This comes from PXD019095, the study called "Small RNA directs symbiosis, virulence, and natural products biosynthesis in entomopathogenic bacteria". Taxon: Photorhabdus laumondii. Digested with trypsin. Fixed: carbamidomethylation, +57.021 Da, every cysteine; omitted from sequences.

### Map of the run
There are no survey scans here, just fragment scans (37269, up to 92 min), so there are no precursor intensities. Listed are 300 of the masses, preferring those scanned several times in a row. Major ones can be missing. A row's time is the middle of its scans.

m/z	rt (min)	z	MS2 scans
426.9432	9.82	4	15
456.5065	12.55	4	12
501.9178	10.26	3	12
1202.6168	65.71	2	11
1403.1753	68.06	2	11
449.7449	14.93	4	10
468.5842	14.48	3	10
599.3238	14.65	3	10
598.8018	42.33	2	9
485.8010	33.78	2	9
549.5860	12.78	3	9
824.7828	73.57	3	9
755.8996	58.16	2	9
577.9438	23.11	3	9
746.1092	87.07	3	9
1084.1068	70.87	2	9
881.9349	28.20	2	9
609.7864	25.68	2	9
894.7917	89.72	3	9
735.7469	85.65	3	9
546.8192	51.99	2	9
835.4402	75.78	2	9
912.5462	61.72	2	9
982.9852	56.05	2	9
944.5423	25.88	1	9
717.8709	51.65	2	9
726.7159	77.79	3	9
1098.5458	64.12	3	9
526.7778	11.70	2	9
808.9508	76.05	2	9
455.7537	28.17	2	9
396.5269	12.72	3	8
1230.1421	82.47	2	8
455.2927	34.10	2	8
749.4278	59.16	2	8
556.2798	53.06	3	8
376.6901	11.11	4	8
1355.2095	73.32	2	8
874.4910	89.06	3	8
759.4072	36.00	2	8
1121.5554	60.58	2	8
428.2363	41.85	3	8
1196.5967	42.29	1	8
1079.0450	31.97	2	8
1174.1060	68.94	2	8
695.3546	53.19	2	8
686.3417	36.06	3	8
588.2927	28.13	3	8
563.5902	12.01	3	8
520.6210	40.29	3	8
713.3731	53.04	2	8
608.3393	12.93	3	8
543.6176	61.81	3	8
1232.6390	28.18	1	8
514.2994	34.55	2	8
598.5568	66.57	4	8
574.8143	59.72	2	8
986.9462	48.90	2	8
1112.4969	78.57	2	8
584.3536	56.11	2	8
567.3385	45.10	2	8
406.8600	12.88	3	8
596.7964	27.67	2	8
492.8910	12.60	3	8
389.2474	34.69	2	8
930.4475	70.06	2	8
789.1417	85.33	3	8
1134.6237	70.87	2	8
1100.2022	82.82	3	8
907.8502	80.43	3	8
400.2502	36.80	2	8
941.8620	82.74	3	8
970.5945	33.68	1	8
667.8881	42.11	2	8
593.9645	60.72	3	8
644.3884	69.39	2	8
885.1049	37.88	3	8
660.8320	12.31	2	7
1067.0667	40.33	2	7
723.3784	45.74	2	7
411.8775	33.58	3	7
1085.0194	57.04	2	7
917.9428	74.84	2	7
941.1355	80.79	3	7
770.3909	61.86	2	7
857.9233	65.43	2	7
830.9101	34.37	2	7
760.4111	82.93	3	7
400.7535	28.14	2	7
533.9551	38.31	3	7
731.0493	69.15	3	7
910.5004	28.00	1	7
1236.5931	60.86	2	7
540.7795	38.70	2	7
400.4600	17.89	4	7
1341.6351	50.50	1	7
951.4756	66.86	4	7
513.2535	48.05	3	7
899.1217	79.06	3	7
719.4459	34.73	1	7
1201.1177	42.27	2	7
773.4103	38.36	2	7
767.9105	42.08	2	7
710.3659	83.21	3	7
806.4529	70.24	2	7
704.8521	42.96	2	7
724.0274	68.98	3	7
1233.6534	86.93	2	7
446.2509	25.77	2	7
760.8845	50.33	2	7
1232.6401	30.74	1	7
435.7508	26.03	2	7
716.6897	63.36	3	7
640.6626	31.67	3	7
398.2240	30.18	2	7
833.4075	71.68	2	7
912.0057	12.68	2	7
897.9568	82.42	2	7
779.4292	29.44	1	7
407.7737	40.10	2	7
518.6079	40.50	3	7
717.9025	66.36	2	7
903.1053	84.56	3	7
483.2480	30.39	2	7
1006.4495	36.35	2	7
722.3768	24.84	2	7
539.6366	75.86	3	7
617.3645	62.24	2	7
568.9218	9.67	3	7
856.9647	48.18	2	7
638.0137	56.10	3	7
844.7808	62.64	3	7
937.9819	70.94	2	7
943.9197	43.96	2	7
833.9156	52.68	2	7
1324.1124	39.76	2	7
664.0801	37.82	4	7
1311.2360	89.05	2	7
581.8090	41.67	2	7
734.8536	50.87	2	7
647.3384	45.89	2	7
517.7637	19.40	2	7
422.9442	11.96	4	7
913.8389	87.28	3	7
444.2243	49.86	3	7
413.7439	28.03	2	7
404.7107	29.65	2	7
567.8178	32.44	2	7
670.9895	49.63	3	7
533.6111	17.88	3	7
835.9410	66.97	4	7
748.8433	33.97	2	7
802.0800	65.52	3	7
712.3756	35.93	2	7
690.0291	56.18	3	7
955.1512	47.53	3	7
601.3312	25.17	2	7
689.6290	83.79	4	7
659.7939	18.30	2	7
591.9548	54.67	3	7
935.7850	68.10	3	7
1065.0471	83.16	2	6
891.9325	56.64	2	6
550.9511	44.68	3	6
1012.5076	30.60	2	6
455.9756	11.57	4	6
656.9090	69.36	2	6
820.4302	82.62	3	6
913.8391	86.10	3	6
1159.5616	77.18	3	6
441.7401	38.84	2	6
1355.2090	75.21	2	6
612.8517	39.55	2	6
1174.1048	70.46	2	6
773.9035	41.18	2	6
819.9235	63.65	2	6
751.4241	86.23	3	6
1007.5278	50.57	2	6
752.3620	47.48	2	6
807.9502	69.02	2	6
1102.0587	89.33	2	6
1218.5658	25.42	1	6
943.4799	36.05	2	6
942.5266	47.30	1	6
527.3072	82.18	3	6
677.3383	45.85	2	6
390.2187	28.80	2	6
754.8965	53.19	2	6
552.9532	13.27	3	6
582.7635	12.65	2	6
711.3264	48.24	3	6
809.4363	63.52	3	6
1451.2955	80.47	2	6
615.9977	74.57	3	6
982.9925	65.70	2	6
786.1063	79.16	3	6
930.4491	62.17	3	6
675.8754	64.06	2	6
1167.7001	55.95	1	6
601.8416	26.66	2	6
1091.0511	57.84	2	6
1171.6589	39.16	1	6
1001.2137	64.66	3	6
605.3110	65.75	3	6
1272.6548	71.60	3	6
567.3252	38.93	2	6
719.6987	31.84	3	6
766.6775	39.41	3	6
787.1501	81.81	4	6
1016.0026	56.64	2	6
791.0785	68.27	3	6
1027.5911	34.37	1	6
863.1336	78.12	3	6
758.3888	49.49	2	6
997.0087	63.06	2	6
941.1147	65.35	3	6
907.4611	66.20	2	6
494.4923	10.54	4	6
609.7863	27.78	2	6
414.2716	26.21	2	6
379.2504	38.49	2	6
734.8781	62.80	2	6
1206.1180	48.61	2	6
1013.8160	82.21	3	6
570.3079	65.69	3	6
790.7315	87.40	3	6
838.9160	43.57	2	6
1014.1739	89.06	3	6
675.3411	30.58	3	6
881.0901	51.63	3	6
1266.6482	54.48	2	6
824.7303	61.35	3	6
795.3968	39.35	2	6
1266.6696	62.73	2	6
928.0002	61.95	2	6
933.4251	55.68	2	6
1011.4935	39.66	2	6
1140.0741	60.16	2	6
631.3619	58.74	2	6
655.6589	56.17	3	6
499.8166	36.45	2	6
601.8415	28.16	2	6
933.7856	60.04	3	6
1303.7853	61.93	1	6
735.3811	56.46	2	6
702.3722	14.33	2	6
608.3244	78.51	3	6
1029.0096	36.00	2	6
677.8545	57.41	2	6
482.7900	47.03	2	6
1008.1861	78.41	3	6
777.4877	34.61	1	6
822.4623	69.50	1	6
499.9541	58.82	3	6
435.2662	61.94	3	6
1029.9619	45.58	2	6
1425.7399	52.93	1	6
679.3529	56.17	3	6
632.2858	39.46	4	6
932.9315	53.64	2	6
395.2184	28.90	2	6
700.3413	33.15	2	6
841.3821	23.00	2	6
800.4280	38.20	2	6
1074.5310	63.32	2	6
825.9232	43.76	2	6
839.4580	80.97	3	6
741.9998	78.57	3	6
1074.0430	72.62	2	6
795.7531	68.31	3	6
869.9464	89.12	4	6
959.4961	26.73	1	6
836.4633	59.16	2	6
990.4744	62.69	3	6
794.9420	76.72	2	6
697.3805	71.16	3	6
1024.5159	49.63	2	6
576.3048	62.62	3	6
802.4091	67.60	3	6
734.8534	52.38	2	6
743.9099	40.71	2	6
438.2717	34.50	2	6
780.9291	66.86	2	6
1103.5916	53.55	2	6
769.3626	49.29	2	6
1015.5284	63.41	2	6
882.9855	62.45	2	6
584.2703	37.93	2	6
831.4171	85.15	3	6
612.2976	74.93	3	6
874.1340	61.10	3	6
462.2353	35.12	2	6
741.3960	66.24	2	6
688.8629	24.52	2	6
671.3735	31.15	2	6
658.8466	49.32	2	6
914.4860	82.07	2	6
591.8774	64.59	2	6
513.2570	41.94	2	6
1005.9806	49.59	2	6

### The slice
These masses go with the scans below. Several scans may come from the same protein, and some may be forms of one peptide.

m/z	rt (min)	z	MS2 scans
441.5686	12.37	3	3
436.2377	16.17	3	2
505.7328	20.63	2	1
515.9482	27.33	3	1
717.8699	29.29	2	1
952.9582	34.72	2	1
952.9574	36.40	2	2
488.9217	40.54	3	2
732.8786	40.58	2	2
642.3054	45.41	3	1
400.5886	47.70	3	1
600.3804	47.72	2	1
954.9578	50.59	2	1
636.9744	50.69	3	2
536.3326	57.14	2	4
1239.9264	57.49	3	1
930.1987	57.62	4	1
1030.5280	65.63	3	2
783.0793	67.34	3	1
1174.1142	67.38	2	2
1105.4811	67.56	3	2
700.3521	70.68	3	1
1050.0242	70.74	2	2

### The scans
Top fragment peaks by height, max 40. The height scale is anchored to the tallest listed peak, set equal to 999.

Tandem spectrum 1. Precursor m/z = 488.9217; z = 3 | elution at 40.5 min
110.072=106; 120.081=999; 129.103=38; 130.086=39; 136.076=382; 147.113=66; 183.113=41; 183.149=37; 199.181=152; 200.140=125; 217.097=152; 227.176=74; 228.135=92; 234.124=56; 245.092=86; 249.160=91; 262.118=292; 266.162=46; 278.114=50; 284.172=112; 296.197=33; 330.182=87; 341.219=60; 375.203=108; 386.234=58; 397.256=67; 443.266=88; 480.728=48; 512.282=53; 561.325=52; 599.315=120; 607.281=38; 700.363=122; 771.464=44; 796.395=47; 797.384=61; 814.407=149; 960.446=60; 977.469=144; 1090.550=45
Possible sequences:
#1 FNLLYNTSDLHK, 0.99
From: Periplasmic oligopeptide-binding protein OppA (oppA, A0A6L9JM17)
Interpreted peaks: 120.081 = imm(F); 136.076 = imm(Y); 262.118 = b2; 199.181 = internal LL-CO; 814.407 = y7; 977.469 = y8; 200.140 = internal NL-CO; 700.363 = y6; 599.315 = y5; 284.172 = y2; 375.203 = b3; 110.072 = imm(H); 228.135 = internal NL; 245.092 = b2-NH3; 227.176 = internal LL; 397.256 = y3; 147.113 = y1; 797.384 = y7-NH3; 341.219 = internal NLL; 960.446 = y8-NH3; 234.124 = a2; 512.282 = y4; 278.114 = internal YN; 480.728 = y8-NH3++; 796.395 = y7-H2O; 266.162 = y2-H2O; 1090.550 = y9; 130.086 = y1-NH3; 129.103 = y1-H2O

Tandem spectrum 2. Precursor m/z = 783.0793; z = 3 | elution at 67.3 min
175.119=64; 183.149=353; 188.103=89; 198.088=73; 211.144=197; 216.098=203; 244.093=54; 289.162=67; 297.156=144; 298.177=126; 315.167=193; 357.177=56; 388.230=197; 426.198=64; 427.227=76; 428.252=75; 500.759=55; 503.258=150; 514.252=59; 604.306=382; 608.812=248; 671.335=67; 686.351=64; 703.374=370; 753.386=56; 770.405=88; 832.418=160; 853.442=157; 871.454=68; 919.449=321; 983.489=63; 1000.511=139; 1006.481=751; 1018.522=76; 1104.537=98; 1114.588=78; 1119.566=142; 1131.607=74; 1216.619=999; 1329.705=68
Possible sequences:
#1 NTVIDQVTFLPISSEVTDVNR, 0.99
From: Periplasmic oligopeptide-binding protein OppA (oppA, A0A6L9JM17)
Interpreted peaks: 1216.619 = y11; 1006.481 = y9; 604.306 = y5; 703.374 = y6; 183.149 = internal LP-CO; 919.449 = y8; 608.812 = y11++; 216.098 = b2; 388.230 = y3; 211.144 = internal LP; 315.167 = b3; 832.418 = y7; 853.442 = b8-H2O; 503.258 = y4; 297.156 = b3-H2O; 1119.566 = y10; 1000.511 = b9-H2O; 298.177 = internal PIS; 188.103 = a2; 770.405 = b7; 1114.588 = b10-NH3; 1018.522 = b9; 428.252 = b4; 1131.607 = b10; 198.088 = b2-H2O; 1329.705 = y12; 871.454 = b8; 671.335 = b6; 289.162 = y2; 686.351 = y6-NH3; 175.119 = y1; 514.252 = internal PISSE; 357.177 = internal IDQ; 244.093 = internal DQ

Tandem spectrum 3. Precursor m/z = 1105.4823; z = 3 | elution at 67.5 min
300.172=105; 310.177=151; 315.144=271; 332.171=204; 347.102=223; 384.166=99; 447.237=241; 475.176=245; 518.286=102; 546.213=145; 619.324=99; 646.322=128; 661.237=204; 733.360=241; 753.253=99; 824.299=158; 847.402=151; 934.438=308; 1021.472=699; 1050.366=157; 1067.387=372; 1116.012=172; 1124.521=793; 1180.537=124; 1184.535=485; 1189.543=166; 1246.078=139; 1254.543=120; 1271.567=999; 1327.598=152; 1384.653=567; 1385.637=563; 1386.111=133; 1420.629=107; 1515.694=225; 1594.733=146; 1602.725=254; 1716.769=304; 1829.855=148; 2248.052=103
Possible sequences:
#1 AGWCADYNEPSSFLNSMLSYSSNNTAHYK, 0.99
From: Periplasmic oligopeptide-binding protein OppA (oppA, A0A6L9JM17)
Interpreted peaks: 1271.567 = y11; 1124.521 = y20++; 1021.472 = y9; 1384.653 = y12; 1385.637 = y12 M+1; 1184.535 = y10; 1067.387 = b9; 934.438 = y8; 1716.769 = y15; 315.144 = b3; 1602.725 = y14; 475.176 = b4; 447.237 = y3; 733.360 = y6; 1515.694 = y13; 347.102 = internal CAD; 661.237 = b6; 1116.012 = y20-NH3++; 824.299 = b7; 1050.366 = b9-NH3; 1327.598 = y23++; 310.177 = y2; 847.402 = y7; 1829.855 = y16; 546.213 = b5; 1246.078 = y22++; 646.322 = internal PSSFLN; 1180.537 = y21-NH3++; 1254.543 = y11-NH3; 1420.629 = y25++; 2248.052 = y20; 619.324 = y5

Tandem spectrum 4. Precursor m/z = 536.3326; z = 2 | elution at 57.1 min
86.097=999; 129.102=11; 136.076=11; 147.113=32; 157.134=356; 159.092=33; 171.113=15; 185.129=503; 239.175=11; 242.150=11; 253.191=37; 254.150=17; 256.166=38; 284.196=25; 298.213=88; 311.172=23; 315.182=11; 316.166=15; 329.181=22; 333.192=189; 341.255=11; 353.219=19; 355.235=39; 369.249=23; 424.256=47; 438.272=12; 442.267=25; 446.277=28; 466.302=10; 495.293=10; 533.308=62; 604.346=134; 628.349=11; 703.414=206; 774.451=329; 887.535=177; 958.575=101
Possible sequences:
#1 IAIAVASIWK, 0.99
From: Periplasmic oligopeptide-binding protein OppA (oppA, A0A6L9JM17)
Interpreted peaks: 86.097 = imm(L/I); 185.129 = b2; 157.134 = a2; 774.451 = y7; 703.414 = y6; 333.192 = y2; 887.535 = y8; 604.346 = y5; 958.575 = y9; 298.213 = b3; 533.308 = y4; 355.235 = internal AIAV; 256.166 = internal AIA; 159.092 = imm(W); 147.113 = y1; 446.277 = y3; 284.196 = internal IAV; 369.249 = b4; 329.181 = internal AVAS; 316.166 = y2-NH3; 171.113 = internal AV; 242.150 = internal AVA; 315.182 = y2-H2O; 129.102 = y1-H2O; 341.255 = a4

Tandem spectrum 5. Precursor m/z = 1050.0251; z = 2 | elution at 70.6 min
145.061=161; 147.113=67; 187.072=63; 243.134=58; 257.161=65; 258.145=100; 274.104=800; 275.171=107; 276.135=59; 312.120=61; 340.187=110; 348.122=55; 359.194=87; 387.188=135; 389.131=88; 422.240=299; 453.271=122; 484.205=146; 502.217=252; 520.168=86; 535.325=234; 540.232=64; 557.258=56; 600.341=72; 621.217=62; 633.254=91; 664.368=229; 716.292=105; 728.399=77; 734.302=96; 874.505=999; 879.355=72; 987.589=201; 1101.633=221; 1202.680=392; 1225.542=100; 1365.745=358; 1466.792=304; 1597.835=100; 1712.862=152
Possible sequences:
#1 SGEIDMTYTNLPIELFQK, 0.99
From: Periplasmic oligopeptide-binding protein OppA (oppA, A0A6L9JM17)
Interpreted peaks: 874.505 = y7; 274.104 = b3; 1202.680 = y10; 1365.745 = y11; 1466.792 = y12; 422.240 = y3; 502.217 = b5; 535.325 = y4; 664.368 = y5; 1101.633 = y9; 987.589 = y8; 145.061 = b2; 1712.862 = y14; 484.205 = b5-H2O; 387.188 = b4; 453.271 = internal LPIE; 340.187 = internal PIE; 275.171 = y2; 716.292 = b7-H2O; 258.145 = y2-NH3; 1597.835 = y13; 1225.542 = b11; 734.302 = b7; 633.254 = b6; 359.194 = a4; 728.399 = internal PIELFQ; 879.355 = b8-H2O; 600.341 = internal PIELF; 147.113 = y1; 257.161 = y2-H2O; 187.072 = internal GE; 276.135 = internal FQ; 243.134 = internal EI; 348.122 = internal DMT

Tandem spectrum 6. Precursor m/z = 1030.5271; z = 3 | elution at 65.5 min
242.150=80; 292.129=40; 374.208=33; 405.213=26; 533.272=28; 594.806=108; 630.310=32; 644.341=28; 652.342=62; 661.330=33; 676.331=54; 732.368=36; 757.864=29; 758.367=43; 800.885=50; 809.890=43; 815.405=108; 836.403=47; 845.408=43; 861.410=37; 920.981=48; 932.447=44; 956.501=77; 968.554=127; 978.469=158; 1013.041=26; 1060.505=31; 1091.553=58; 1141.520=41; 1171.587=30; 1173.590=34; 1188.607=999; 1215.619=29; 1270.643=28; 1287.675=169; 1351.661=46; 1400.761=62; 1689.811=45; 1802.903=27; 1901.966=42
Possible sequences:
#1 AAVYQQAEAQLDKDSAIVPLYYYVNTR, 0.99
From: Periplasmic oligopeptide-binding protein OppA (oppA, A0A6L9JM17)
Interpreted peaks: 1188.607 = y9; 1287.675 = y10; 978.469 = y7; 594.806 = y9++; 815.405 = y6; 242.150 = b3; 1400.761 = y11; 652.342 = y5; 1091.553 = y8; 800.885 = b15-H2O++; 836.403 = b16-H2O++; 1689.811 = b16; 932.447 = b9; 809.890 = b15++; 845.408 = b16++; 758.367 = b14-NH3++ M+1; 1901.966 = b18; 292.129 = internal YQ; 861.410 = b8; 732.368 = b7; 1173.590 = b11; 661.330 = b6; 374.208 = internal PLY; 1060.505 = b10; 1171.587 = y9-NH3; 757.864 = b14-NH3++; 533.272 = b5; 644.341 = y10++; 1802.903 = b17; 405.213 = b4

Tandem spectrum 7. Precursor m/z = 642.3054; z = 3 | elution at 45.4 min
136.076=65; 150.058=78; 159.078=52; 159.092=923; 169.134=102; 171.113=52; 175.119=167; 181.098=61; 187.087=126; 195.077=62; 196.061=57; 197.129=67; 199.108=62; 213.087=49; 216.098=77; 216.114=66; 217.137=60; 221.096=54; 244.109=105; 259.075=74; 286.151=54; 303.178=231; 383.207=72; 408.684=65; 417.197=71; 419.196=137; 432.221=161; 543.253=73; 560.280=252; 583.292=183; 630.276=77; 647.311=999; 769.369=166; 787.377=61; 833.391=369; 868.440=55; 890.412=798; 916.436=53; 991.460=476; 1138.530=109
Possible sequences:
#1 EM(+15.99)KPVWFTGWSQEQR, 0.99
From: Periplasmic oligopeptide-binding protein OppA (oppA, A0A6L9JM17)
Interpreted peaks: 647.311 = y5; 159.092 = imm(W); 890.412 = y7; 991.460 = y8; 833.391 = y6; 560.280 = y4; 303.178 = y2; 583.292 = b5-H2O; 175.119 = y1; 769.369 = b6-H2O; 432.221 = y3; 1138.530 = y9; 244.109 = internal GW; 169.134 = internal PV-CO; 216.098 = internal SQ; 259.075 = b2-H2O; 543.253 = y4-NH3; 383.207 = internal PVW; 417.197 = y6++; 197.129 = internal PV; 216.114 = internal GW-CO; 408.684 = y6-NH3++; 787.377 = b6; 286.151 = y2-NH3; 916.436 = b7-H2O; 159.078 = internal TG; 213.087 = b2-CH4SO

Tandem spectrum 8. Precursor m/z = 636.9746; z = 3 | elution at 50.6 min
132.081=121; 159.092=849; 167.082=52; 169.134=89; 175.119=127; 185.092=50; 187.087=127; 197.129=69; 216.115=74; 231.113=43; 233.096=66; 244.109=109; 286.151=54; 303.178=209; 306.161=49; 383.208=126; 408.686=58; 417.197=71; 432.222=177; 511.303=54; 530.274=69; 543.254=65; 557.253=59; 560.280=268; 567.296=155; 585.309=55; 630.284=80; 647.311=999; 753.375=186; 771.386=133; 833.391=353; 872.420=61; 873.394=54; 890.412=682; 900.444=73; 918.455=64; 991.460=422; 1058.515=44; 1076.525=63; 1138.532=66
Compared with scan 7, the neutral mass is about 15.99 Da lighter. The peaks in common include that scan's y3, y4, y5, y6, y6++, y7, y8 and y9. Moved by the same mass: that scan's b6 to 771.386.
Possible sequences:
#1 EMKPVWFTGWSQEQR, 0.99
From: Periplasmic oligopeptide-binding protein OppA (oppA, A0A6L9JM17)
Interpreted peaks: 647.311 = y5; 159.092 = imm(W); 890.412 = y7; 991.460 = y8; 833.391 = y6; 560.280 = y4; 303.178 = y2; 753.375 = b6-H2O; 432.222 = y3; 567.296 = b5-H2O; 771.386 = b6; 175.119 = y1; 383.208 = internal PVW; 244.109 = internal GW; 169.134 = internal PV-CO; 630.284 = y5-NH3; 216.115 = internal GW-CO; 900.444 = b7-H2O; 417.197 = y6++; 197.129 = internal PV; 530.274 = internal PVWF; 1138.532 = y9; 233.096 = a2; 543.254 = y4-NH3; 918.455 = b7; 1076.525 = b9; 408.686 = y6-NH3++; 585.309 = b5; 286.151 = y2-NH3; 511.303 = internal KPVW; 873.394 = y7-NH3; 1058.515 = b9-H2O

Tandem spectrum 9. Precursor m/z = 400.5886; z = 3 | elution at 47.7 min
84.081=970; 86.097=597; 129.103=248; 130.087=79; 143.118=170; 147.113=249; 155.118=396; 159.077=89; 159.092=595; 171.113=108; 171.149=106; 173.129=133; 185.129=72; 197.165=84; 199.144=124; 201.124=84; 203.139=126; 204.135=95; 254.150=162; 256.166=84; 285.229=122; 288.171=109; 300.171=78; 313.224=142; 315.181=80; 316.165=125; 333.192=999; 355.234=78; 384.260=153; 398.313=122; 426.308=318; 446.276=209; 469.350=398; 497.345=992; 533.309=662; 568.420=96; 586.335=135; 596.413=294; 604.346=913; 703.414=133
Against scan 4, the neutral mass is about 128.09 Da heavier. Recurring here: scan 4's y1, y2, y3, y4, y5 and y6. Shifted by that mass: that scan's b2 to 313.224 (b3 here), b3 to 426.308 (b4 here), b4 to 497.345 (b5 here).
Possible sequences:
#1 KIAIAVASIWK, 0.99
From: Periplasmic oligopeptide-binding protein OppA (oppA, A0A6L9JM17)
Interpreted peaks: 333.192 = y2; 497.345 = b5; 84.081 = imm(K-NH3); 604.346 = y5; 533.309 = y4; 86.097 = imm(L/I); 159.092 = imm(W); 469.350 = a5; 426.308 = b4; 596.413 = b6; 147.113 = y1; 129.103 = y1-H2O; 446.276 = y3; 143.118 = internal AV-CO; 313.224 = b3; 586.335 = y5-H2O; 703.414 = y6; 173.129 = internal SI-CO; 316.165 = y2-NH3; 285.229 = a3; 398.313 = a4; 171.113 = internal AV; 568.420 = a6; 159.077 = internal AS; 256.166 = internal AIA; 201.124 = internal SI; 315.181 = y2-H2O; 130.087 = y1-NH3; 355.234 = internal AIAV; 300.171 = internal IW; 185.129 = internal IA

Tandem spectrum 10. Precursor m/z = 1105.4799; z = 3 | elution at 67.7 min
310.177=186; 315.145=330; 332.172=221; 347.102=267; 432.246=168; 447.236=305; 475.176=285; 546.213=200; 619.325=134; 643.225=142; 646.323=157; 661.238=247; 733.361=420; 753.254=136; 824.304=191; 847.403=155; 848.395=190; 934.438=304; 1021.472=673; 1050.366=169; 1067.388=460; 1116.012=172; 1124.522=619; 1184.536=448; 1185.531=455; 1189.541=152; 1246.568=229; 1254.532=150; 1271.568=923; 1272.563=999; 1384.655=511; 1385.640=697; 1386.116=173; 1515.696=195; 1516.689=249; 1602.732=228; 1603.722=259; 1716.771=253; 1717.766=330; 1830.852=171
The same precursor as scan 3 and at about the same time. Recurring here: scan 3's y9, y10, y11, y12, y13, y14, y15 and y20++.
Possible sequences:
#1 AGWCADYNEPSSFLNSMLSYSSNNTAHYK, 0.99
From: Periplasmic oligopeptide-binding protein OppA (oppA, A0A6L9JM17)
Interpreted peaks: 1272.563 = y11 M+1; 1271.568 = y11; 1385.640 = y12 M+1; 1021.472 = y9; 1124.522 = y20++; 1384.655 = y12; 1067.388 = b9; 1185.531 = y10 M+1; 1184.536 = y10; 733.361 = y6; 1717.766 = y15 M+1; 315.145 = b3; 447.236 = y3; 934.438 = y8; 475.176 = b4; 347.102 = internal CAD; 1603.722 = y14 M+1; 1716.771 = y15; 1516.689 = y13 M+1; 661.238 = b6; 1602.732 = y14; 546.213 = b5; 1515.696 = y13; 824.304 = b7; 310.177 = y2; 1116.012 = y20-NH3++; 1050.366 = b9-NH3; 646.323 = internal PSSFLN; 847.403 = y7; 1254.532 = y11-NH3; 643.225 = b6-H2O; 619.325 = y5

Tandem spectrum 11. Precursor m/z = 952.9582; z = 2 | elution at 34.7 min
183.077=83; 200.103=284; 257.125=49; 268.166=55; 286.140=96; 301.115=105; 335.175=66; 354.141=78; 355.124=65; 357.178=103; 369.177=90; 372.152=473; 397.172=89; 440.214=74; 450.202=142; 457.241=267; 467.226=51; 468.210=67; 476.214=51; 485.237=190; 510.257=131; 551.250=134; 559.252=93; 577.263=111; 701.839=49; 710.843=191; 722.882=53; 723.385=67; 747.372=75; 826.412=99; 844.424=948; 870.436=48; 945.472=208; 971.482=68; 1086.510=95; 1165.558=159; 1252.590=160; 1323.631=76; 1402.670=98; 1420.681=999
Possible sequences:
#1 AQGDIPASGYTPPVTDGMK, 0.99
From: Periplasmic oligopeptide-binding protein OppA (oppA, A0A6L9JM17)
Interpreted peaks: 1420.681 = y14; 844.424 = y8; 372.152 = b4; 200.103 = b2; 457.241 = a5; 945.472 = y9; 710.843 = y14++; 485.237 = b5; 1252.590 = y12; 1165.558 = y11; 450.202 = y4; 551.250 = y5; 510.257 = internal PPVTD; 577.263 = internal PASGYT; 301.115 = internal QGD; 826.412 = y8-H2O; 1402.670 = y14-H2O; 286.140 = internal GDI; 183.077 = b2-NH3; 354.141 = b4-H2O; 1323.631 = y13; 747.372 = y7; 468.210 = b5-NH3; 335.175 = y3; 355.124 = b4-NH3; 476.214 = internal PASGY; 467.226 = b5-H2O; 701.839 = y14-H2O++; 257.125 = b3

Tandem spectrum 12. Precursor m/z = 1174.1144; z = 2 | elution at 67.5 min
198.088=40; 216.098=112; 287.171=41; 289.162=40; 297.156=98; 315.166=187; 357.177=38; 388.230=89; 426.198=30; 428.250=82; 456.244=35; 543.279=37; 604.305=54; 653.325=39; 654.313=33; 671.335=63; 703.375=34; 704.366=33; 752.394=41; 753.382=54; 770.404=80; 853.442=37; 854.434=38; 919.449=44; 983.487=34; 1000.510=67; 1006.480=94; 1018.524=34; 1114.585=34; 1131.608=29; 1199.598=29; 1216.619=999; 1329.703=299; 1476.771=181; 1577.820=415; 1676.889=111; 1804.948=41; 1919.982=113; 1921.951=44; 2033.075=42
Same neutral mass as scan 2, at another charge and at about the same time. Recurring here: that scan's y2, y3, y5, y6, y8, y9, y11 and y12.
Possible sequences:
#1 NTVIDQVTFLPISSEVTDVNR, 0.99
From: Periplasmic oligopeptide-binding protein OppA (oppA, A0A6L9JM17)
Interpreted peaks: 1216.619 = y11; 1577.820 = y14; 1329.703 = y12; 315.166 = b3; 1476.771 = y13; 1919.982 = y17; 216.098 = b2; 1676.889 = y15; 297.156 = b3-H2O; 1006.480 = y9; 388.230 = y3; 428.250 = b4; 770.404 = b7; 1000.510 = b9-H2O; 671.335 = b6; 604.305 = y5; 753.382 = b7-NH3; 919.449 = y8; 2033.075 = y18; 1804.948 = y16; 752.394 = b7-H2O; 287.171 = a3; 198.088 = b2-H2O; 289.162 = y2; 653.325 = b6-H2O; 357.177 = internal IDQ; 854.434 = b8-NH3; 853.442 = b8-H2O; 543.279 = b5; 456.244 = internal VIDQ; 703.375 = y6; 1018.524 = b9; 1114.585 = b10-NH3; 654.313 = b6-NH3; 1131.608 = b10; 1199.598 = y11-NH3

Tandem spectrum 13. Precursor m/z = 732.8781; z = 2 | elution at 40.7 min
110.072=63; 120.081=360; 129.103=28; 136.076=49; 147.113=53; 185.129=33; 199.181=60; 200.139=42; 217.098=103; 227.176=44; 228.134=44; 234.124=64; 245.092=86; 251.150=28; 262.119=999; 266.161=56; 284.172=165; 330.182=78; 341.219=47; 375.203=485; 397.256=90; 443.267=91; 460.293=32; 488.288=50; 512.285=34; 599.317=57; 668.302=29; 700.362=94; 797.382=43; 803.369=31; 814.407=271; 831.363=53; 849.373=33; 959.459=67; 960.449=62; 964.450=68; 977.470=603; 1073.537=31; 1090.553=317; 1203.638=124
Same neutral mass as scan 1, in a different charge state and at about the same time. Shared peaks include that scan's y2, y3, y4, y5, y6, y7, y8 and y9.
Possible sequences:
#1 FNLLYNTSDLHK, 0.99
From: Periplasmic oligopeptide-binding protein OppA (oppA, A0A6L9JM17)
Interpreted peaks: 262.119 = b2; 977.470 = y8; 375.203 = b3; 120.081 = imm(F); 1090.553 = y9; 814.407 = y7; 284.172 = y2; 1203.638 = y10; 700.362 = y6; 397.256 = y3; 245.092 = b2-NH3; 959.459 = y8-H2O; 234.124 = a2; 110.072 = imm(H); 960.449 = y8-NH3; 199.181 = internal LL-CO; 599.317 = y5; 266.161 = y2-H2O; 147.113 = y1; 488.288 = b4; 136.076 = imm(Y); 341.219 = internal NLL; 228.134 = internal NL; 227.176 = internal LL; 797.382 = y7-NH3; 200.139 = internal NL-CO; 512.285 = y4; 460.293 = a4; 1073.537 = y9-NH3; 129.103 = y1-H2O; 251.150 = internal LH

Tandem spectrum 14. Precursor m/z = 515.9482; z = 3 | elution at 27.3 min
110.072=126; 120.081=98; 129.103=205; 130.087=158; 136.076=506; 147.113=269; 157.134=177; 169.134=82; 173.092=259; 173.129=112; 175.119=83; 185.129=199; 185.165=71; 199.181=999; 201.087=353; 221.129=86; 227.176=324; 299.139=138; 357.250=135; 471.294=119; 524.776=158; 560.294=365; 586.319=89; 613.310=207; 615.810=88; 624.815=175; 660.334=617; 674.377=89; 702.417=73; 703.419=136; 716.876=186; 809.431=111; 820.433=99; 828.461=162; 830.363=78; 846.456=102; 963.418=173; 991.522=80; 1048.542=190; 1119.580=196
Possible sequences:
#1 LLAEAGYNKDNPLK, 0.99
From: Periplasmic oligopeptide-binding protein OppA (oppA, A0A6L9JM17)
Interpreted peaks: 199.181 = a2; 660.334 = y12++; 136.076 = imm(Y); 560.294 = y10++; 201.087 = internal AE; 227.176 = b2; 147.113 = y1; 173.092 = internal AE-CO; 129.103 = y1-H2O; 185.129 = internal LA; 1119.580 = y10; 1048.542 = y9; 716.876 = y13++; 157.134 = internal LA-CO; 624.815 = y11++; 828.461 = y7; 524.776 = y9++; 130.087 = y1-NH3; 357.250 = y3; 471.294 = y4; 586.319 = y5; 615.810 = y11-H2O++; 991.522 = y8

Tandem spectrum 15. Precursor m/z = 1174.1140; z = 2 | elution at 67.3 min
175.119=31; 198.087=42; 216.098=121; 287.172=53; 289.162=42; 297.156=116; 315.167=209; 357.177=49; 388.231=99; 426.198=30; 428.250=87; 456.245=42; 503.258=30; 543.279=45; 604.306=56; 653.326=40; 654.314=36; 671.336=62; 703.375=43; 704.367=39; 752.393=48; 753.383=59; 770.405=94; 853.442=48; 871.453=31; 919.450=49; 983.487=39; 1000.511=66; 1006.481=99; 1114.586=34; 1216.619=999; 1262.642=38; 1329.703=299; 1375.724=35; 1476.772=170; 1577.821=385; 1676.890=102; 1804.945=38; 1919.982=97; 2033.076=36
The same precursor as scan 12 and at about the same time. Recurring here: that scan's y11, y12, y13, y14, y15, y16, y17 and y18.
Possible sequences:
#1 NTVIDQVTFLPISSEVTDVNR, 0.99
From: Periplasmic oligopeptide-binding protein OppA (oppA, A0A6L9JM17)
Interpreted peaks: 1216.619 = y11; 1577.821 = y14; 1329.703 = y12; 315.167 = b3; 1476.772 = y13; 216.098 = b2; 297.156 = b3-H2O; 1676.890 = y15; 1006.481 = y9; 388.231 = y3; 1919.982 = y17; 770.405 = b7; 428.250 = b4; 1000.511 = b9-H2O; 671.336 = b6; 753.383 = b7-NH3; 604.306 = y5; 287.172 = a3; 357.177 = internal IDQ; 919.450 = y8; 853.442 = b8-H2O; 752.393 = b7-H2O; 543.279 = b5; 703.375 = y6; 198.087 = b2-H2O; 456.245 = internal VIDQ; 289.162 = y2; 653.326 = b6-H2O; 704.367 = y6 M+1; 1804.945 = y16; 654.314 = b6-NH3; 2033.076 = y18; 1114.586 = b10-NH3; 871.453 = b8; 175.119 = y1; 503.258 = y4

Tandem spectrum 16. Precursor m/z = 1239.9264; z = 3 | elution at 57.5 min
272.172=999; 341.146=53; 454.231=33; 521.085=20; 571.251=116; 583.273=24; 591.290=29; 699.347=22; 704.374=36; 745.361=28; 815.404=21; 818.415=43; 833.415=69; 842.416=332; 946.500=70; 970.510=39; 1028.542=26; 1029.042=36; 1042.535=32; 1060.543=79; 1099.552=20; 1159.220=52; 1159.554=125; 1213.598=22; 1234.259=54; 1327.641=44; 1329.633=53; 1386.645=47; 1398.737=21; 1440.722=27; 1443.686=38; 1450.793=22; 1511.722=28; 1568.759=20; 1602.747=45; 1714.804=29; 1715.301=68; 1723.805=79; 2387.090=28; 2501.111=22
Possible sequences:
#1 EIPNELHINPQLCTYYYEINNEKPPFNDPR, 0.99
From: Periplasmic oligopeptide-binding protein OppA (oppA, A0A6L9JM17)
Interpreted peaks: 272.172 = y2; 842.416 = y7; 1159.554 = y28+++ M+1; 571.251 = internal PPFND; 1060.543 = b9; 1723.805 = b28++; 946.500 = b8; 833.415 = b7; 1715.301 = b28-NH3++; 1234.259 = prec-NH3+++; 341.146 = internal PNE; 1159.220 = y28+++; 1386.645 = y22++; 1327.641 = y11; 970.510 = y8; 704.374 = internal PNELHI; 454.231 = b4; 1042.535 = b9-H2O; 591.290 = internal PNELH; 1714.804 = y14-H2O; 745.361 = y6; 1511.722 = y24++; 1440.722 = y12; 583.273 = b5; 1213.598 = y10; 1398.737 = b12; 815.404 = b7-H2O; 1099.552 = y9

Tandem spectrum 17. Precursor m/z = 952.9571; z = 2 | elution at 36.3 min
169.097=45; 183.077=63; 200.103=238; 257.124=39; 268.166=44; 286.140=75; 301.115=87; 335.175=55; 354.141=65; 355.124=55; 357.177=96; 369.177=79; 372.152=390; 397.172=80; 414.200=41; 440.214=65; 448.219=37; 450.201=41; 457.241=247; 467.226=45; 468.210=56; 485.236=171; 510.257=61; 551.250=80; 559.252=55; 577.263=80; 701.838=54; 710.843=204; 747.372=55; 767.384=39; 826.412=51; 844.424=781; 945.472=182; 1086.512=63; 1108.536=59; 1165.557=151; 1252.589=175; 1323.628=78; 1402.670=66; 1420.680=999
Same precursor as scan 11, but 2 min later. Shared peaks include scan 11's y7, y8, y9, y11, y12, y13, y14 and y14++.
Possible sequences:
#1 AQGDIPASGYTPPVTDGMK, 0.99
From: Periplasmic oligopeptide-binding protein OppA (oppA, A0A6L9JM17)
Interpreted peaks: 1420.680 = y14; 844.424 = y8; 372.152 = b4; 457.241 = a5; 200.103 = b2; 710.843 = y14++; 945.472 = y9; 1252.589 = y12; 485.236 = b5; 1165.557 = y11; 301.115 = internal QGD; 577.263 = internal PASGYT; 551.250 = y5; 1323.628 = y13; 286.140 = internal GDI; 1402.670 = y14-H2O; 354.141 = b4-H2O; 183.077 = b2-NH3; 510.257 = internal PPVTD; 1108.536 = y10; 468.210 = b5-NH3; 335.175 = y3; 355.124 = b4-NH3; 747.372 = y7; 701.838 = y14-H2O++; 826.412 = y8-H2O; 467.226 = b5-H2O; 169.097 = internal PA; 414.200 = internal QGDI; 450.201 = y4; 257.124 = b3; 767.384 = y15++

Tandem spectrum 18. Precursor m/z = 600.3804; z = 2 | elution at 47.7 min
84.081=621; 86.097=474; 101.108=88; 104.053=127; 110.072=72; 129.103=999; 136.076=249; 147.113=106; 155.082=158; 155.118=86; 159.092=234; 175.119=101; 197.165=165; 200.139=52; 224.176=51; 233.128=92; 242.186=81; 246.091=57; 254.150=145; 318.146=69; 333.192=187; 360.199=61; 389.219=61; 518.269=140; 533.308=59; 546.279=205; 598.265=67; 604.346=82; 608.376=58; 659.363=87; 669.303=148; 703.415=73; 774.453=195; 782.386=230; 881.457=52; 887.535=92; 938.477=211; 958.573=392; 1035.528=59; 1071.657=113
The same neutral mass as scan 9, at another charge and at about the same time. The peaks in common include that scan's y1, y2, y4, y5 and y6.
Possible sequences:
#1 KIAIAVASIWK, 0.99
From: Periplasmic oligopeptide-binding protein OppA (oppA, A0A6L9JM17)
Interpreted peaks: 129.103 = y1-H2O; 84.081 = imm(K-NH3); 86.097 = imm(L/I); 958.573 = y9; 159.092 = imm(W); 774.453 = y7; 333.192 = y2; 1071.657 = y10; 147.113 = y1; 887.535 = y8; 101.108 = a1; 604.346 = y5; 242.186 = b2; 703.415 = y6; 533.308 = y4; 224.176 = b2-H2O
Likely also present: YPGVLAYMER [z=2] - 175.119 = y1; 318.146 = b3; 598.265 = y4; 669.303 = y5; 782.386 = y6; 881.457 = y7; 938.477 = y8; 1035.528 = y9

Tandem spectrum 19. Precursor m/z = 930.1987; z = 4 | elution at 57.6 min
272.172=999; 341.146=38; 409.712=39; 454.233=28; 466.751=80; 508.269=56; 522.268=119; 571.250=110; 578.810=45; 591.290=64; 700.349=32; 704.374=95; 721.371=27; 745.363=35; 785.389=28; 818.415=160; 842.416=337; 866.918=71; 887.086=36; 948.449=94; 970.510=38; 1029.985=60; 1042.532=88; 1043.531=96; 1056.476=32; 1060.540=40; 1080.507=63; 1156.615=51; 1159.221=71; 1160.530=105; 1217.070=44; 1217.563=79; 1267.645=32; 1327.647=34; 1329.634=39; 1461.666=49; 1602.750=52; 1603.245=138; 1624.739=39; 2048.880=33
Same neutral mass as scan 16, at another charge and at about the same time. Shared peaks include that scan's b4, b9, y2, y6, y7, y8, y11 and y28+++.
Possible sequences:
#1 EIPNELHINPQLCTYYYEINNEKPPFNDPR, 0.99
From: Periplasmic oligopeptide-binding protein OppA (oppA, A0A6L9JM17)
Interpreted peaks: 272.172 = y2; 842.416 = y7; 522.268 = b9-NH3++; 571.250 = internal PPFND; 1160.530 = y18++; 1043.531 = b9-NH3; 704.374 = internal PNELHI; 948.449 = y15++; 1042.532 = b9-H2O; 1217.563 = y19++ M+1; 866.918 = y14++; 1159.221 = y28+++; 591.290 = internal PNELH; 1080.507 = y17++; 1029.985 = y16++; 1217.070 = y19++; 1060.540 = b9; 1329.634 = y21++; 341.146 = internal PNE; 970.510 = y8; 745.363 = y6; 1327.647 = y11; 1267.645 = b11-H2O; 785.389 = y13++; 454.233 = b4

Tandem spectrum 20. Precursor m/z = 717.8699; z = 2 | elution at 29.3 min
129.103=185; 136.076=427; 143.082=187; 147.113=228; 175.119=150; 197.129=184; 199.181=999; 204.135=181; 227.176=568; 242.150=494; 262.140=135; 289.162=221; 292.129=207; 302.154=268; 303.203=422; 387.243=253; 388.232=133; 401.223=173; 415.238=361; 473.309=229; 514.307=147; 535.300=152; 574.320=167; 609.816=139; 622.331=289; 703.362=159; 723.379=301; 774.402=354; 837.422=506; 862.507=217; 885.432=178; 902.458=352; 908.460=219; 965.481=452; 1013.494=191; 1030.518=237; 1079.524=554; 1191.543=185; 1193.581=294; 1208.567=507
Possible sequences:
#1 AAVYQQAEAQLDK, 0.90
From: Periplasmic oligopeptide-binding protein OppA (oppA, A0A6L9JM17)
Interpreted peaks: 242.150 = b3; 136.076 = imm(Y); 774.402 = y7; 902.458 = y8; 1193.581 = y10; 1030.518 = y9; 147.113 = y1; 1013.494 = y9-NH3; 143.082 = b2; 129.103 = y1-H2O; 885.432 = y8-NH3; 574.320 = y5; 703.362 = y6; 262.140 = y2
Likely also present: LLENGANTSFVNR [z=2] - 175.119 = y1; 227.176 = b2; 289.162 = y2; 388.232 = y3; 535.300 = y4; 622.331 = y5; 723.379 = y6; 837.422 = y7; 908.460 = y8; 965.481 = y9; 1079.524 = y10; 1208.567 = y11

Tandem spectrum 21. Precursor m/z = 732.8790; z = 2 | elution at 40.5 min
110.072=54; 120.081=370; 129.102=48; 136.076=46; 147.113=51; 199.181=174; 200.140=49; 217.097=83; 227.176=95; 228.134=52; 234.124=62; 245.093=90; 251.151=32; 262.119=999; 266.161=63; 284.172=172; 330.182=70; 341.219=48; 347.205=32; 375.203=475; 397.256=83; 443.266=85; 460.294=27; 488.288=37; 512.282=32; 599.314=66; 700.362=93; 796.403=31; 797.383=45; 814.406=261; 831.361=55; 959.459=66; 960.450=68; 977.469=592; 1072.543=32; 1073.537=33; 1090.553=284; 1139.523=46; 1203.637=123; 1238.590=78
The same neutral mass as scan 1, in a different charge state and at about the same time. The peaks in common include scan 1's y2, y3, y4, y5, y6, y7, y8 and y9.
Possible sequences:
#1 FNLLYNTSDLHK, 0.99
From: Periplasmic oligopeptide-binding protein OppA (oppA, A0A6L9JM17)
Interpreted peaks: 262.119 = b2; 977.469 = y8; 375.203 = b3; 120.081 = imm(F); 1090.553 = y9; 814.406 = y7; 199.181 = internal LL-CO; 284.172 = y2; 1203.637 = y10; 227.176 = internal LL; 700.362 = y6; 245.093 = b2-NH3; 397.256 = y3; 960.450 = y8-NH3; 959.459 = y8-H2O; 599.314 = y5; 266.161 = y2-H2O; 234.124 = a2; 110.072 = imm(H); 228.134 = internal NL; 147.113 = y1; 200.140 = internal NL-CO; 129.102 = y1-H2O; 341.219 = internal NLL; 136.076 = imm(Y); 797.383 = y7-NH3; 488.288 = b4; 1073.537 = y9-H2O M+1; 347.205 = a3; 251.151 = internal LH; 1072.543 = y9-H2O; 512.282 = y4; 796.403 = y7-H2O; 460.294 = a4

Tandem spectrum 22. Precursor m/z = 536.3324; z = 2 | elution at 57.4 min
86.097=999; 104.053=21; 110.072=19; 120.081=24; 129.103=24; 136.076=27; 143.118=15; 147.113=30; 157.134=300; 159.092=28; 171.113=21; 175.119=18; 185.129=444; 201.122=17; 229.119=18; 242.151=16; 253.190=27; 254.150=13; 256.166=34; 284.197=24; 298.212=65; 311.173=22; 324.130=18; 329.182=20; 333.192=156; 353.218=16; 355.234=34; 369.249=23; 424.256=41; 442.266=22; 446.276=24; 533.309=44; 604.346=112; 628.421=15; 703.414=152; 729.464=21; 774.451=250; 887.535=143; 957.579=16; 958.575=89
The same precursor as scan 4 and at about the same time. Shared peaks include that scan's y2, y3, y4, y5, y6, y7, y8 and y9.
Possible sequences:
#1 IAIAVASIWK, 0.99
From: Periplasmic oligopeptide-binding protein OppA (oppA, A0A6L9JM17)
Interpreted peaks: 86.097 = imm(L/I); 185.129 = b2; 157.134 = a2; 774.451 = y7; 333.192 = y2; 703.414 = y6; 887.535 = y8; 604.346 = y5; 958.575 = y9; 298.212 = b3; 533.309 = y4; 256.166 = internal AIA; 355.234 = internal AIAV; 147.113 = y1; 159.092 = imm(W); 446.276 = y3; 284.197 = internal IAV; 129.103 = y1-H2O; 369.249 = b4; 171.113 = internal AV; 329.182 = internal AVAS; 201.122 = internal SI; 242.151 = internal AVA; 143.118 = internal AV-CO

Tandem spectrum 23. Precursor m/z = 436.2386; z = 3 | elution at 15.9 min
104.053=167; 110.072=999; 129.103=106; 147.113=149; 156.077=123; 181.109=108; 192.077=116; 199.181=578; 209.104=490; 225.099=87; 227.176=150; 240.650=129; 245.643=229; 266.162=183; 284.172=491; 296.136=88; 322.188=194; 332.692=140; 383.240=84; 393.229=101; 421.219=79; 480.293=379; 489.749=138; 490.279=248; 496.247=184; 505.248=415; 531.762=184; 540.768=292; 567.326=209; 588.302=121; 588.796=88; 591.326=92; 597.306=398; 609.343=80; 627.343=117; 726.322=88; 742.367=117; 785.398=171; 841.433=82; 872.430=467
Possible sequences:
#1 LLAHSSMSPVHK, 0.99
From: Periplasmic oligopeptide-binding protein OppA (oppA, A0A6L9JM17)
Interpreted peaks: 110.072 = imm(H); 199.181 = a2; 284.172 = y2; 209.104 = internal AH; 872.430 = y8; 505.248 = y9++; 597.306 = y11++; 480.293 = y4; 540.768 = y10++; 567.326 = y5; 496.247 = y9-H2O++; 531.762 = y10-H2O++; 266.162 = y2-H2O; 785.398 = y7; 104.053 = imm(M); 227.176 = b2; 147.113 = y1; 240.650 = y4++; 588.302 = y11-H2O++; 181.109 = internal AH-CO; 129.103 = y1-H2O; 591.326 = b6-H2O; 588.796 = y11-NH3++; 296.136 = internal AHS; 225.099 = internal HS; 383.240 = y3; 421.219 = internal SPVH
Likely also present: ITNHVDHPAFR [z=3] - 322.188 = y2; 393.229 = y3; 490.279 = y4; 627.343 = y5; 742.367 = y6; 841.433 = y7

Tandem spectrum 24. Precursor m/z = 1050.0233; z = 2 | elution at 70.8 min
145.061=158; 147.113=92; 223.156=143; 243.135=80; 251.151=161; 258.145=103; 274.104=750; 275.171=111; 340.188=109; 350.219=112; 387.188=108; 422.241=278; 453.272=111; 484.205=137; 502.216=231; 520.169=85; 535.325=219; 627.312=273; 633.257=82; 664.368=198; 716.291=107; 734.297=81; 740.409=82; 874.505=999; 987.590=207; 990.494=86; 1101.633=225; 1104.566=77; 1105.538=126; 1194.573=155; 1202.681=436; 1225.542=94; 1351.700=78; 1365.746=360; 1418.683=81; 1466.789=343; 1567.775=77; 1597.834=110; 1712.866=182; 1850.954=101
Same precursor as scan 5 and at about the same time. Recurring here: scan 5's y7, y8, y9, y10, y11, y12, y13 and y14.
Possible sequences:
#1 SGEIDMTYTNLPIELFQK, 0.99
From: Periplasmic oligopeptide-binding protein OppA (oppA, A0A6L9JM17)
Interpreted peaks: 874.505 = y7; 274.104 = b3; 1202.681 = y10; 1365.746 = y11; 1466.789 = y12; 422.241 = y3; 502.216 = b5; 1101.633 = y9; 535.325 = y4; 987.590 = y8; 664.368 = y5; 1712.866 = y14; 145.061 = b2; 484.205 = b5-H2O; 453.272 = internal LPIE; 275.171 = y2; 1597.834 = y13; 340.188 = internal PIE; 387.188 = b4; 716.291 = b7-H2O; 258.145 = y2-NH3; 1225.542 = b11; 147.113 = y1; 633.257 = b6; 243.135 = internal EI

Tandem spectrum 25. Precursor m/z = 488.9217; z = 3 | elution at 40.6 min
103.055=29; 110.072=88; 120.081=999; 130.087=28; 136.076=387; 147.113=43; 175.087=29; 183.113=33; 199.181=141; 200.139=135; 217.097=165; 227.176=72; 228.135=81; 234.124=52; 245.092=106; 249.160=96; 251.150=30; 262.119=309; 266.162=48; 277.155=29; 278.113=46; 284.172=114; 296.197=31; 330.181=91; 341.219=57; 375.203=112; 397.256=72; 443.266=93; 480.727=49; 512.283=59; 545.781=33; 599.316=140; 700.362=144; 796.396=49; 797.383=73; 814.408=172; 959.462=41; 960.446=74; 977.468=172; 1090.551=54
The same precursor as scan 1 and at about the same time. Shared peaks include scan 1's y2, y3, y4, y5, y6, y7, y8 and y9.
Possible sequences:
#1 FNLLYNTSDLHK, 0.99
From: Periplasmic oligopeptide-binding protein OppA (oppA, A0A6L9JM17)
Interpreted peaks: 120.081 = imm(F); 136.076 = imm(Y); 262.119 = b2; 977.468 = y8; 814.408 = y7; 700.362 = y6; 199.181 = internal LL-CO; 599.316 = y5; 200.139 = internal NL-CO; 284.172 = y2; 375.203 = b3; 245.092 = b2-NH3; 249.160 = internal LY-CO; 110.072 = imm(H); 228.135 = internal NL; 960.446 = y8-NH3; 797.383 = y7-NH3; 227.176 = internal LL; 397.256 = y3; 512.283 = y4; 341.219 = internal NLL; 1090.551 = y9; 234.124 = a2; 480.727 = y8-NH3++; 796.396 = y7-H2O; 266.162 = y2-H2O; 278.113 = internal YN; 147.113 = y1; 959.462 = y8-H2O; 545.781 = y9++; 251.150 = internal LH; 277.155 = internal LY; 130.087 = y1-NH3

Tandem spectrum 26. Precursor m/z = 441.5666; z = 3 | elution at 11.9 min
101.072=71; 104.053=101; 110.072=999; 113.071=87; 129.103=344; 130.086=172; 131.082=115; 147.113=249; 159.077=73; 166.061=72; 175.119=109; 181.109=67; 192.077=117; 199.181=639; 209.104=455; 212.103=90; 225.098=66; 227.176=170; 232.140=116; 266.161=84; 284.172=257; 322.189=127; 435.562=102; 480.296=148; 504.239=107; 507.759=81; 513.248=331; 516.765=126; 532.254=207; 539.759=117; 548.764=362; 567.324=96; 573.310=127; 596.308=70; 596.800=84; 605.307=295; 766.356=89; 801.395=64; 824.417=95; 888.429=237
Against scan 23, this peptide measures about 15.98 Da heavier. The peaks in common include that scan's b2, y1, y2, y4 and y5. Shifted by that mass, divided by the ion's charge: scan 23's y7 to 801.395, y8 to 888.429, y9++ to 513.248, y10++ to 548.764, y11++ to 605.307.
Possible sequences:
#1 LLAHSSM(+15.99)SPVHK, 0.99
From: Periplasmic oligopeptide-binding protein OppA (oppA, A0A6L9JM17)
Interpreted peaks: 110.072 = imm(H); 199.181 = a2; 209.104 = internal AH; 548.764 = y10++; 129.103 = y1-H2O; 513.248 = y9++; 605.307 = y11++; 284.172 = y2; 147.113 = y1; 888.429 = y8; 130.086 = y1-NH3; 227.176 = b2; 480.296 = y4; 322.189 = internal LAH; 573.310 = y11-CH4SO++; 516.765 = y10-CH4SO++; 539.759 = y10-H2O++; 232.140 = y4-NH3++; 504.239 = y9-H2O++; 435.562 = prec-H2O+++; 104.053 = imm(M); 567.324 = y5; 824.417 = y8-CH4SO; 266.161 = y2-H2O; 596.800 = y11-NH3++; 596.308 = y11-H2O++; 181.109 = internal AH-CO; 225.098 = internal HS; 801.395 = y7

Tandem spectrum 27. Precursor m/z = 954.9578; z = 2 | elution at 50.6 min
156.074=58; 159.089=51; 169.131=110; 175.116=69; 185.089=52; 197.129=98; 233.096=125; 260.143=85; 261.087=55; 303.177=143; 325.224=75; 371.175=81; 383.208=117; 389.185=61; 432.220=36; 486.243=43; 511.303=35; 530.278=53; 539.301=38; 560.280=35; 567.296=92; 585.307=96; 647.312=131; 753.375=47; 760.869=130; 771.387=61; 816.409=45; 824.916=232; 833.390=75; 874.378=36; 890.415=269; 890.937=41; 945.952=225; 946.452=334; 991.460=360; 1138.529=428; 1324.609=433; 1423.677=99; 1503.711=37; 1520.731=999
The same neutral mass as scan 8, in a different charge state and at about the same time. Recurring here: scan 8's y2, y3, y4, y5, y6, y7, y8 and y9.
Possible sequences:
#1 EMKPVWFTGWSQEQR, 0.99
From: Periplasmic oligopeptide-binding protein OppA (oppA, A0A6L9JM17)
Interpreted peaks: 1520.731 = y12; 1324.609 = y10; 1138.529 = y9; 991.460 = y8; 946.452 = prec-NH3++; 890.415 = y7; 824.916 = y13++; 945.952 = prec-H2O++; 303.177 = y2; 647.312 = y5; 760.869 = y12++; 233.096 = a2; 383.208 = internal PVW; 169.131 = internal PV-CO; 1423.677 = y11; 197.129 = internal PV; 585.307 = b5; 567.296 = b5-H2O; 260.143 = internal MK; 371.175 = b3-H2O; 833.390 = y6; 325.224 = internal KPV; 175.116 = y1; 771.387 = b6; 389.185 = b3; 530.278 = internal PVWF; 159.089 = imm(W); 753.375 = b6-H2O; 816.409 = y13-NH3++; 486.243 = b4; 1503.711 = y12-NH3; 432.220 = y3; 560.280 = y4; 511.303 = internal KPVW

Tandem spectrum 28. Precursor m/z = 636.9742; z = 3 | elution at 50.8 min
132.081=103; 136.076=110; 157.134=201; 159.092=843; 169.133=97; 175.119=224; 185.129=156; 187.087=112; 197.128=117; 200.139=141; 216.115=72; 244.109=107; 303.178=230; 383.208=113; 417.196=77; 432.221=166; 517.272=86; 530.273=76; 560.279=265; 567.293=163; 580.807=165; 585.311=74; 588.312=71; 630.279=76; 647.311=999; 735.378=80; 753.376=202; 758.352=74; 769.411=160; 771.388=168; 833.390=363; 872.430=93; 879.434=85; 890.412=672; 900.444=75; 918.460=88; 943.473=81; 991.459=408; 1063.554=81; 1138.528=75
The same neutral mass as scan 27, at another charge and at about the same time. Recurring here: that scan's y2, y3, y4, y5, y6, y7, y8 and y9.
Possible sequences:
#1 EMKPVWFTGWSQEQR, 0.99
From: Periplasmic oligopeptide-binding protein OppA (oppA, A0A6L9JM17)
Interpreted peaks: 647.311 = y5; 159.092 = imm(W); 890.412 = y7; 991.459 = y8; 833.390 = y6; 560.279 = y4; 303.178 = y2; 175.119 = y1; 753.376 = b6-H2O; 771.388 = b6; 432.221 = y3; 567.293 = b5-H2O; 197.128 = internal PV; 383.208 = internal PVW; 244.109 = internal GW; 169.133 = internal PV-CO; 918.460 = b7; 417.196 = y6++; 530.273 = internal PVWF; 630.279 = y5-NH3; 1138.528 = y9; 900.444 = b7-H2O; 585.311 = b5; 216.115 = internal GW-CO

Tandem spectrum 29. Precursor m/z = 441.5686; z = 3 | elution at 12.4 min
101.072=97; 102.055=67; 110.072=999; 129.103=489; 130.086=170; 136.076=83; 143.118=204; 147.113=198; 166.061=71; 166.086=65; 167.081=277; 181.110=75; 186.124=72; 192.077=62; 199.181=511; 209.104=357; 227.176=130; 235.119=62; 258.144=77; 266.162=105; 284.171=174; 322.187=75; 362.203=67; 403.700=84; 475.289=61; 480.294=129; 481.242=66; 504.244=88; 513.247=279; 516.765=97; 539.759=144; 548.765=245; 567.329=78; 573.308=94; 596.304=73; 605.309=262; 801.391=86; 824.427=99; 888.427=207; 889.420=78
Same precursor as scan 26 and at about the same time. The peaks in common include scan 26's y2, y4, y5, y7, y8, y9++, y10++ and y11++.
Possible sequences:
#1 LLAHSSM(+15.99)SPVHK, 0.99
From: Periplasmic oligopeptide-binding protein OppA (oppA, A0A6L9JM17)
Interpreted peaks: 110.072 = imm(H); 199.181 = a2; 129.103 = y1-H2O; 209.104 = internal AH; 513.247 = y9++; 605.309 = y11++; 548.765 = y10++; 888.427 = y8; 147.113 = y1; 284.171 = y2; 130.086 = y1-NH3; 539.759 = y10-H2O++; 227.176 = b2; 480.294 = y4; 266.162 = y2-H2O; 824.427 = y8-CH4SO; 516.765 = y10-CH4SO++; 573.308 = y11-CH4SO++; 504.244 = y9-H2O++; 801.391 = y7; 889.420 = y8 M+1; 567.329 = y5; 181.110 = internal AH-CO; 322.187 = internal LAH; 596.304 = y11-H2O++; 481.242 = y9-CH4SO++

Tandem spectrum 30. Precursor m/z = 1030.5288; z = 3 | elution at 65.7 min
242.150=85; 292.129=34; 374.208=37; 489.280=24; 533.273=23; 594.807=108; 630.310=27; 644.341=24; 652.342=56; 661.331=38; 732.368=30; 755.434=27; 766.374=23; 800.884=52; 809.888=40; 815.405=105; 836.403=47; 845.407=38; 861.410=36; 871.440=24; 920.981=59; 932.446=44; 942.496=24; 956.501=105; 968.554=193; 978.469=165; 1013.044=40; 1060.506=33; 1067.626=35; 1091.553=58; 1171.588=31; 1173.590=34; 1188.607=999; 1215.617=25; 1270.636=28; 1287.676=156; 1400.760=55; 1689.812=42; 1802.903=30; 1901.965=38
The same precursor as scan 6 and at about the same time. Shared peaks include that scan's y6, y7, y8, y9, y9++, y10, y10++ and y11.
Possible sequences:
#1 AAVYQQAEAQLDKDSAIVPLYYYVNTR, 0.99
From: Periplasmic oligopeptide-binding protein OppA (oppA, A0A6L9JM17)
Interpreted peaks: 1188.607 = y9; 978.469 = y7; 1287.676 = y10; 594.807 = y9++; 815.405 = y6; 242.150 = b3; 1091.553 = y8; 652.342 = y5; 1400.760 = y11; 800.884 = b15-H2O++; 836.403 = b16-H2O++; 932.446 = b9; 1689.812 = b16; 809.888 = b15++; 845.407 = b16++; 1901.965 = b18; 661.331 = b6; 374.208 = internal PLY; 861.410 = b8; 292.129 = internal YQ; 1173.590 = b11; 1060.506 = b10; 1171.588 = y9-NH3; 732.368 = b7; 1802.903 = b17; 489.280 = y4; 644.341 = y10++; 533.273 = b5; 766.374 = b14++

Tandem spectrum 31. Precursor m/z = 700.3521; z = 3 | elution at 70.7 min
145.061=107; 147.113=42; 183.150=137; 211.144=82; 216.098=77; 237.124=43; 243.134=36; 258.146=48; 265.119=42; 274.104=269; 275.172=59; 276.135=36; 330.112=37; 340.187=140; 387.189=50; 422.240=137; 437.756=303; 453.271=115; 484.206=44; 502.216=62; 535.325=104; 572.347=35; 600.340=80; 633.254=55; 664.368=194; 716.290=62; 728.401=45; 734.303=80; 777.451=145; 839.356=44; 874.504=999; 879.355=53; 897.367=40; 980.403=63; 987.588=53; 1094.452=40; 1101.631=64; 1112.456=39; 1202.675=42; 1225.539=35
Same neutral mass as scan 5, in a different charge state and at about the same time. The peaks in common include scan 5's y2, y3, y4, y5, y7, y8, y9 and y10.
Possible sequences:
#1 SGEIDMTYTNLPIELFQK, 0.99
From: Periplasmic oligopeptide-binding protein OppA (oppA, A0A6L9JM17)
Interpreted peaks: 874.504 = y7; 437.756 = y7++; 274.104 = b3; 664.368 = y5; 777.451 = y6; 340.187 = internal PIE; 183.150 = internal LP-CO; 422.240 = y3; 453.271 = internal LPIE; 145.061 = b2; 535.325 = y4; 211.144 = internal LP; 600.340 = internal PIELF; 734.303 = b7; 216.098 = internal TN; 1101.631 = y9; 980.403 = b9-H2O; 502.216 = b5; 716.290 = b7-H2O; 275.172 = y2; 633.254 = b6; 879.355 = b8-H2O; 987.588 = y8; 387.189 = b4; 258.146 = y2-NH3; 728.401 = internal PIELFQ; 484.206 = b5-H2O; 237.124 = internal TY-CO; 1202.675 = y10; 147.113 = y1; 265.119 = internal TY; 1094.452 = b10-H2O; 897.367 = b8; 1112.456 = b10; 243.134 = internal EI; 276.135 = internal FQ; 1225.539 = b11

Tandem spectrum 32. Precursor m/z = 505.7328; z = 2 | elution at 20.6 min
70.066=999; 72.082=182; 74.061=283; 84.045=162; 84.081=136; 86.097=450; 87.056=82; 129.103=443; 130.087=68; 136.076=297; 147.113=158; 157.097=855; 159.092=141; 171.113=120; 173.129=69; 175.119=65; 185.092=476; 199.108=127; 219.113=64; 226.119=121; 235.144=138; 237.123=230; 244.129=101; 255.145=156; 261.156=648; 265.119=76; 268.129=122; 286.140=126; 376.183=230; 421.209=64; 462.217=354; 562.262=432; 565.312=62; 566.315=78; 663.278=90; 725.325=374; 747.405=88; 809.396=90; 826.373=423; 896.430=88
Possible sequences:
#1 SPTYWDNK, 0.99
From: Periplasmic oligopeptide-binding protein OppA (oppA, A0A6L9JM17)
Interpreted peaks: 70.066 = imm(P); 157.097 = a2; 261.156 = y2; 185.092 = b2; 129.103 = y1-H2O; 562.262 = y4; 826.373 = y6; 725.325 = y5; 462.217 = y7++; 136.076 = imm(Y); 74.061 = imm(T); 376.183 = y3; 237.123 = internal TY-CO; 147.113 = y1; 159.092 = imm(W); 84.081 = imm(K-NH3); 199.108 = internal PT; 286.140 = b3; 268.129 = b3-H2O; 171.113 = internal PT-CO; 244.129 = y2-NH3; 663.278 = internal PTYWD; 87.056 = imm(N); 265.119 = internal TY; 130.087 = y1-NH3

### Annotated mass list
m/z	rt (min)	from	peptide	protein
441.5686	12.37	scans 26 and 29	LLAHSSM(+15.99)SPVHK	oppA
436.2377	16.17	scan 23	LLAHSSMSPVHK	oppA
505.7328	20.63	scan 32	SPTYWDNK	oppA
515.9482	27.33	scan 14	LLAEAGYNKDNPLK	oppA
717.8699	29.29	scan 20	AAVYQQAEAQLDK	oppA
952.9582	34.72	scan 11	AQGDIPASGYTPPVTDGMK	oppA
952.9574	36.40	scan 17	AQGDIPASGYTPPVTDGMK	oppA
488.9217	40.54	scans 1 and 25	FNLLYNTSDLHK	oppA
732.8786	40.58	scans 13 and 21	FNLLYNTSDLHK	oppA
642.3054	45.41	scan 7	EM(+15.99)KPVWFTGWSQEQR	oppA
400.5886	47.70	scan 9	KIAIAVASIWK	oppA
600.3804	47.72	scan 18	KIAIAVASIWK	oppA
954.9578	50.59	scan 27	EMKPVWFTGWSQEQR	oppA
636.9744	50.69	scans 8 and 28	EMKPVWFTGWSQEQR	oppA
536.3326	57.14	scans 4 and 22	IAIAVASIWK	oppA
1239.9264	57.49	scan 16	EIPNELHINPQLCTYYYEINNEKPPFNDPR	oppA
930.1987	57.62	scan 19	EIPNELHINPQLCTYYYEINNEKPPFNDPR	oppA
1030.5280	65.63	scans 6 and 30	AAVYQQAEAQLDKDSAIVPLYYYVNTR	oppA
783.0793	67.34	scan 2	NTVIDQVTFLPISSEVTDVNR	oppA
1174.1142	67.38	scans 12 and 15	NTVIDQVTFLPISSEVTDVNR	oppA
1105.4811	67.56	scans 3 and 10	AGWCADYNEPSSFLNSMLSYSSNNTAHYK	oppA
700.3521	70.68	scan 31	SGEIDMTYTNLPIELFQK	oppA
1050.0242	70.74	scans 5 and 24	SGEIDMTYTNLPIELFQK	oppA

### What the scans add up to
- Scans 1, 2, 3, 4, 5, 6, 7, 8, 9, 10, 11, 12, 13, 14, 15, 16, 17, 18, 19, 20, 21, 22, 23, 24, 25, 26, 27, 28, 29, 30, 31 and 32: 14 peptides of Periplasmic oligopeptide-binding protein OppA (oppA, A0A6L9JM17). These scans cover residues 186-197, 235-263, 266-283, 287-316, 336-369, 376-412, 443-471 and 492-518 of its 546 residues.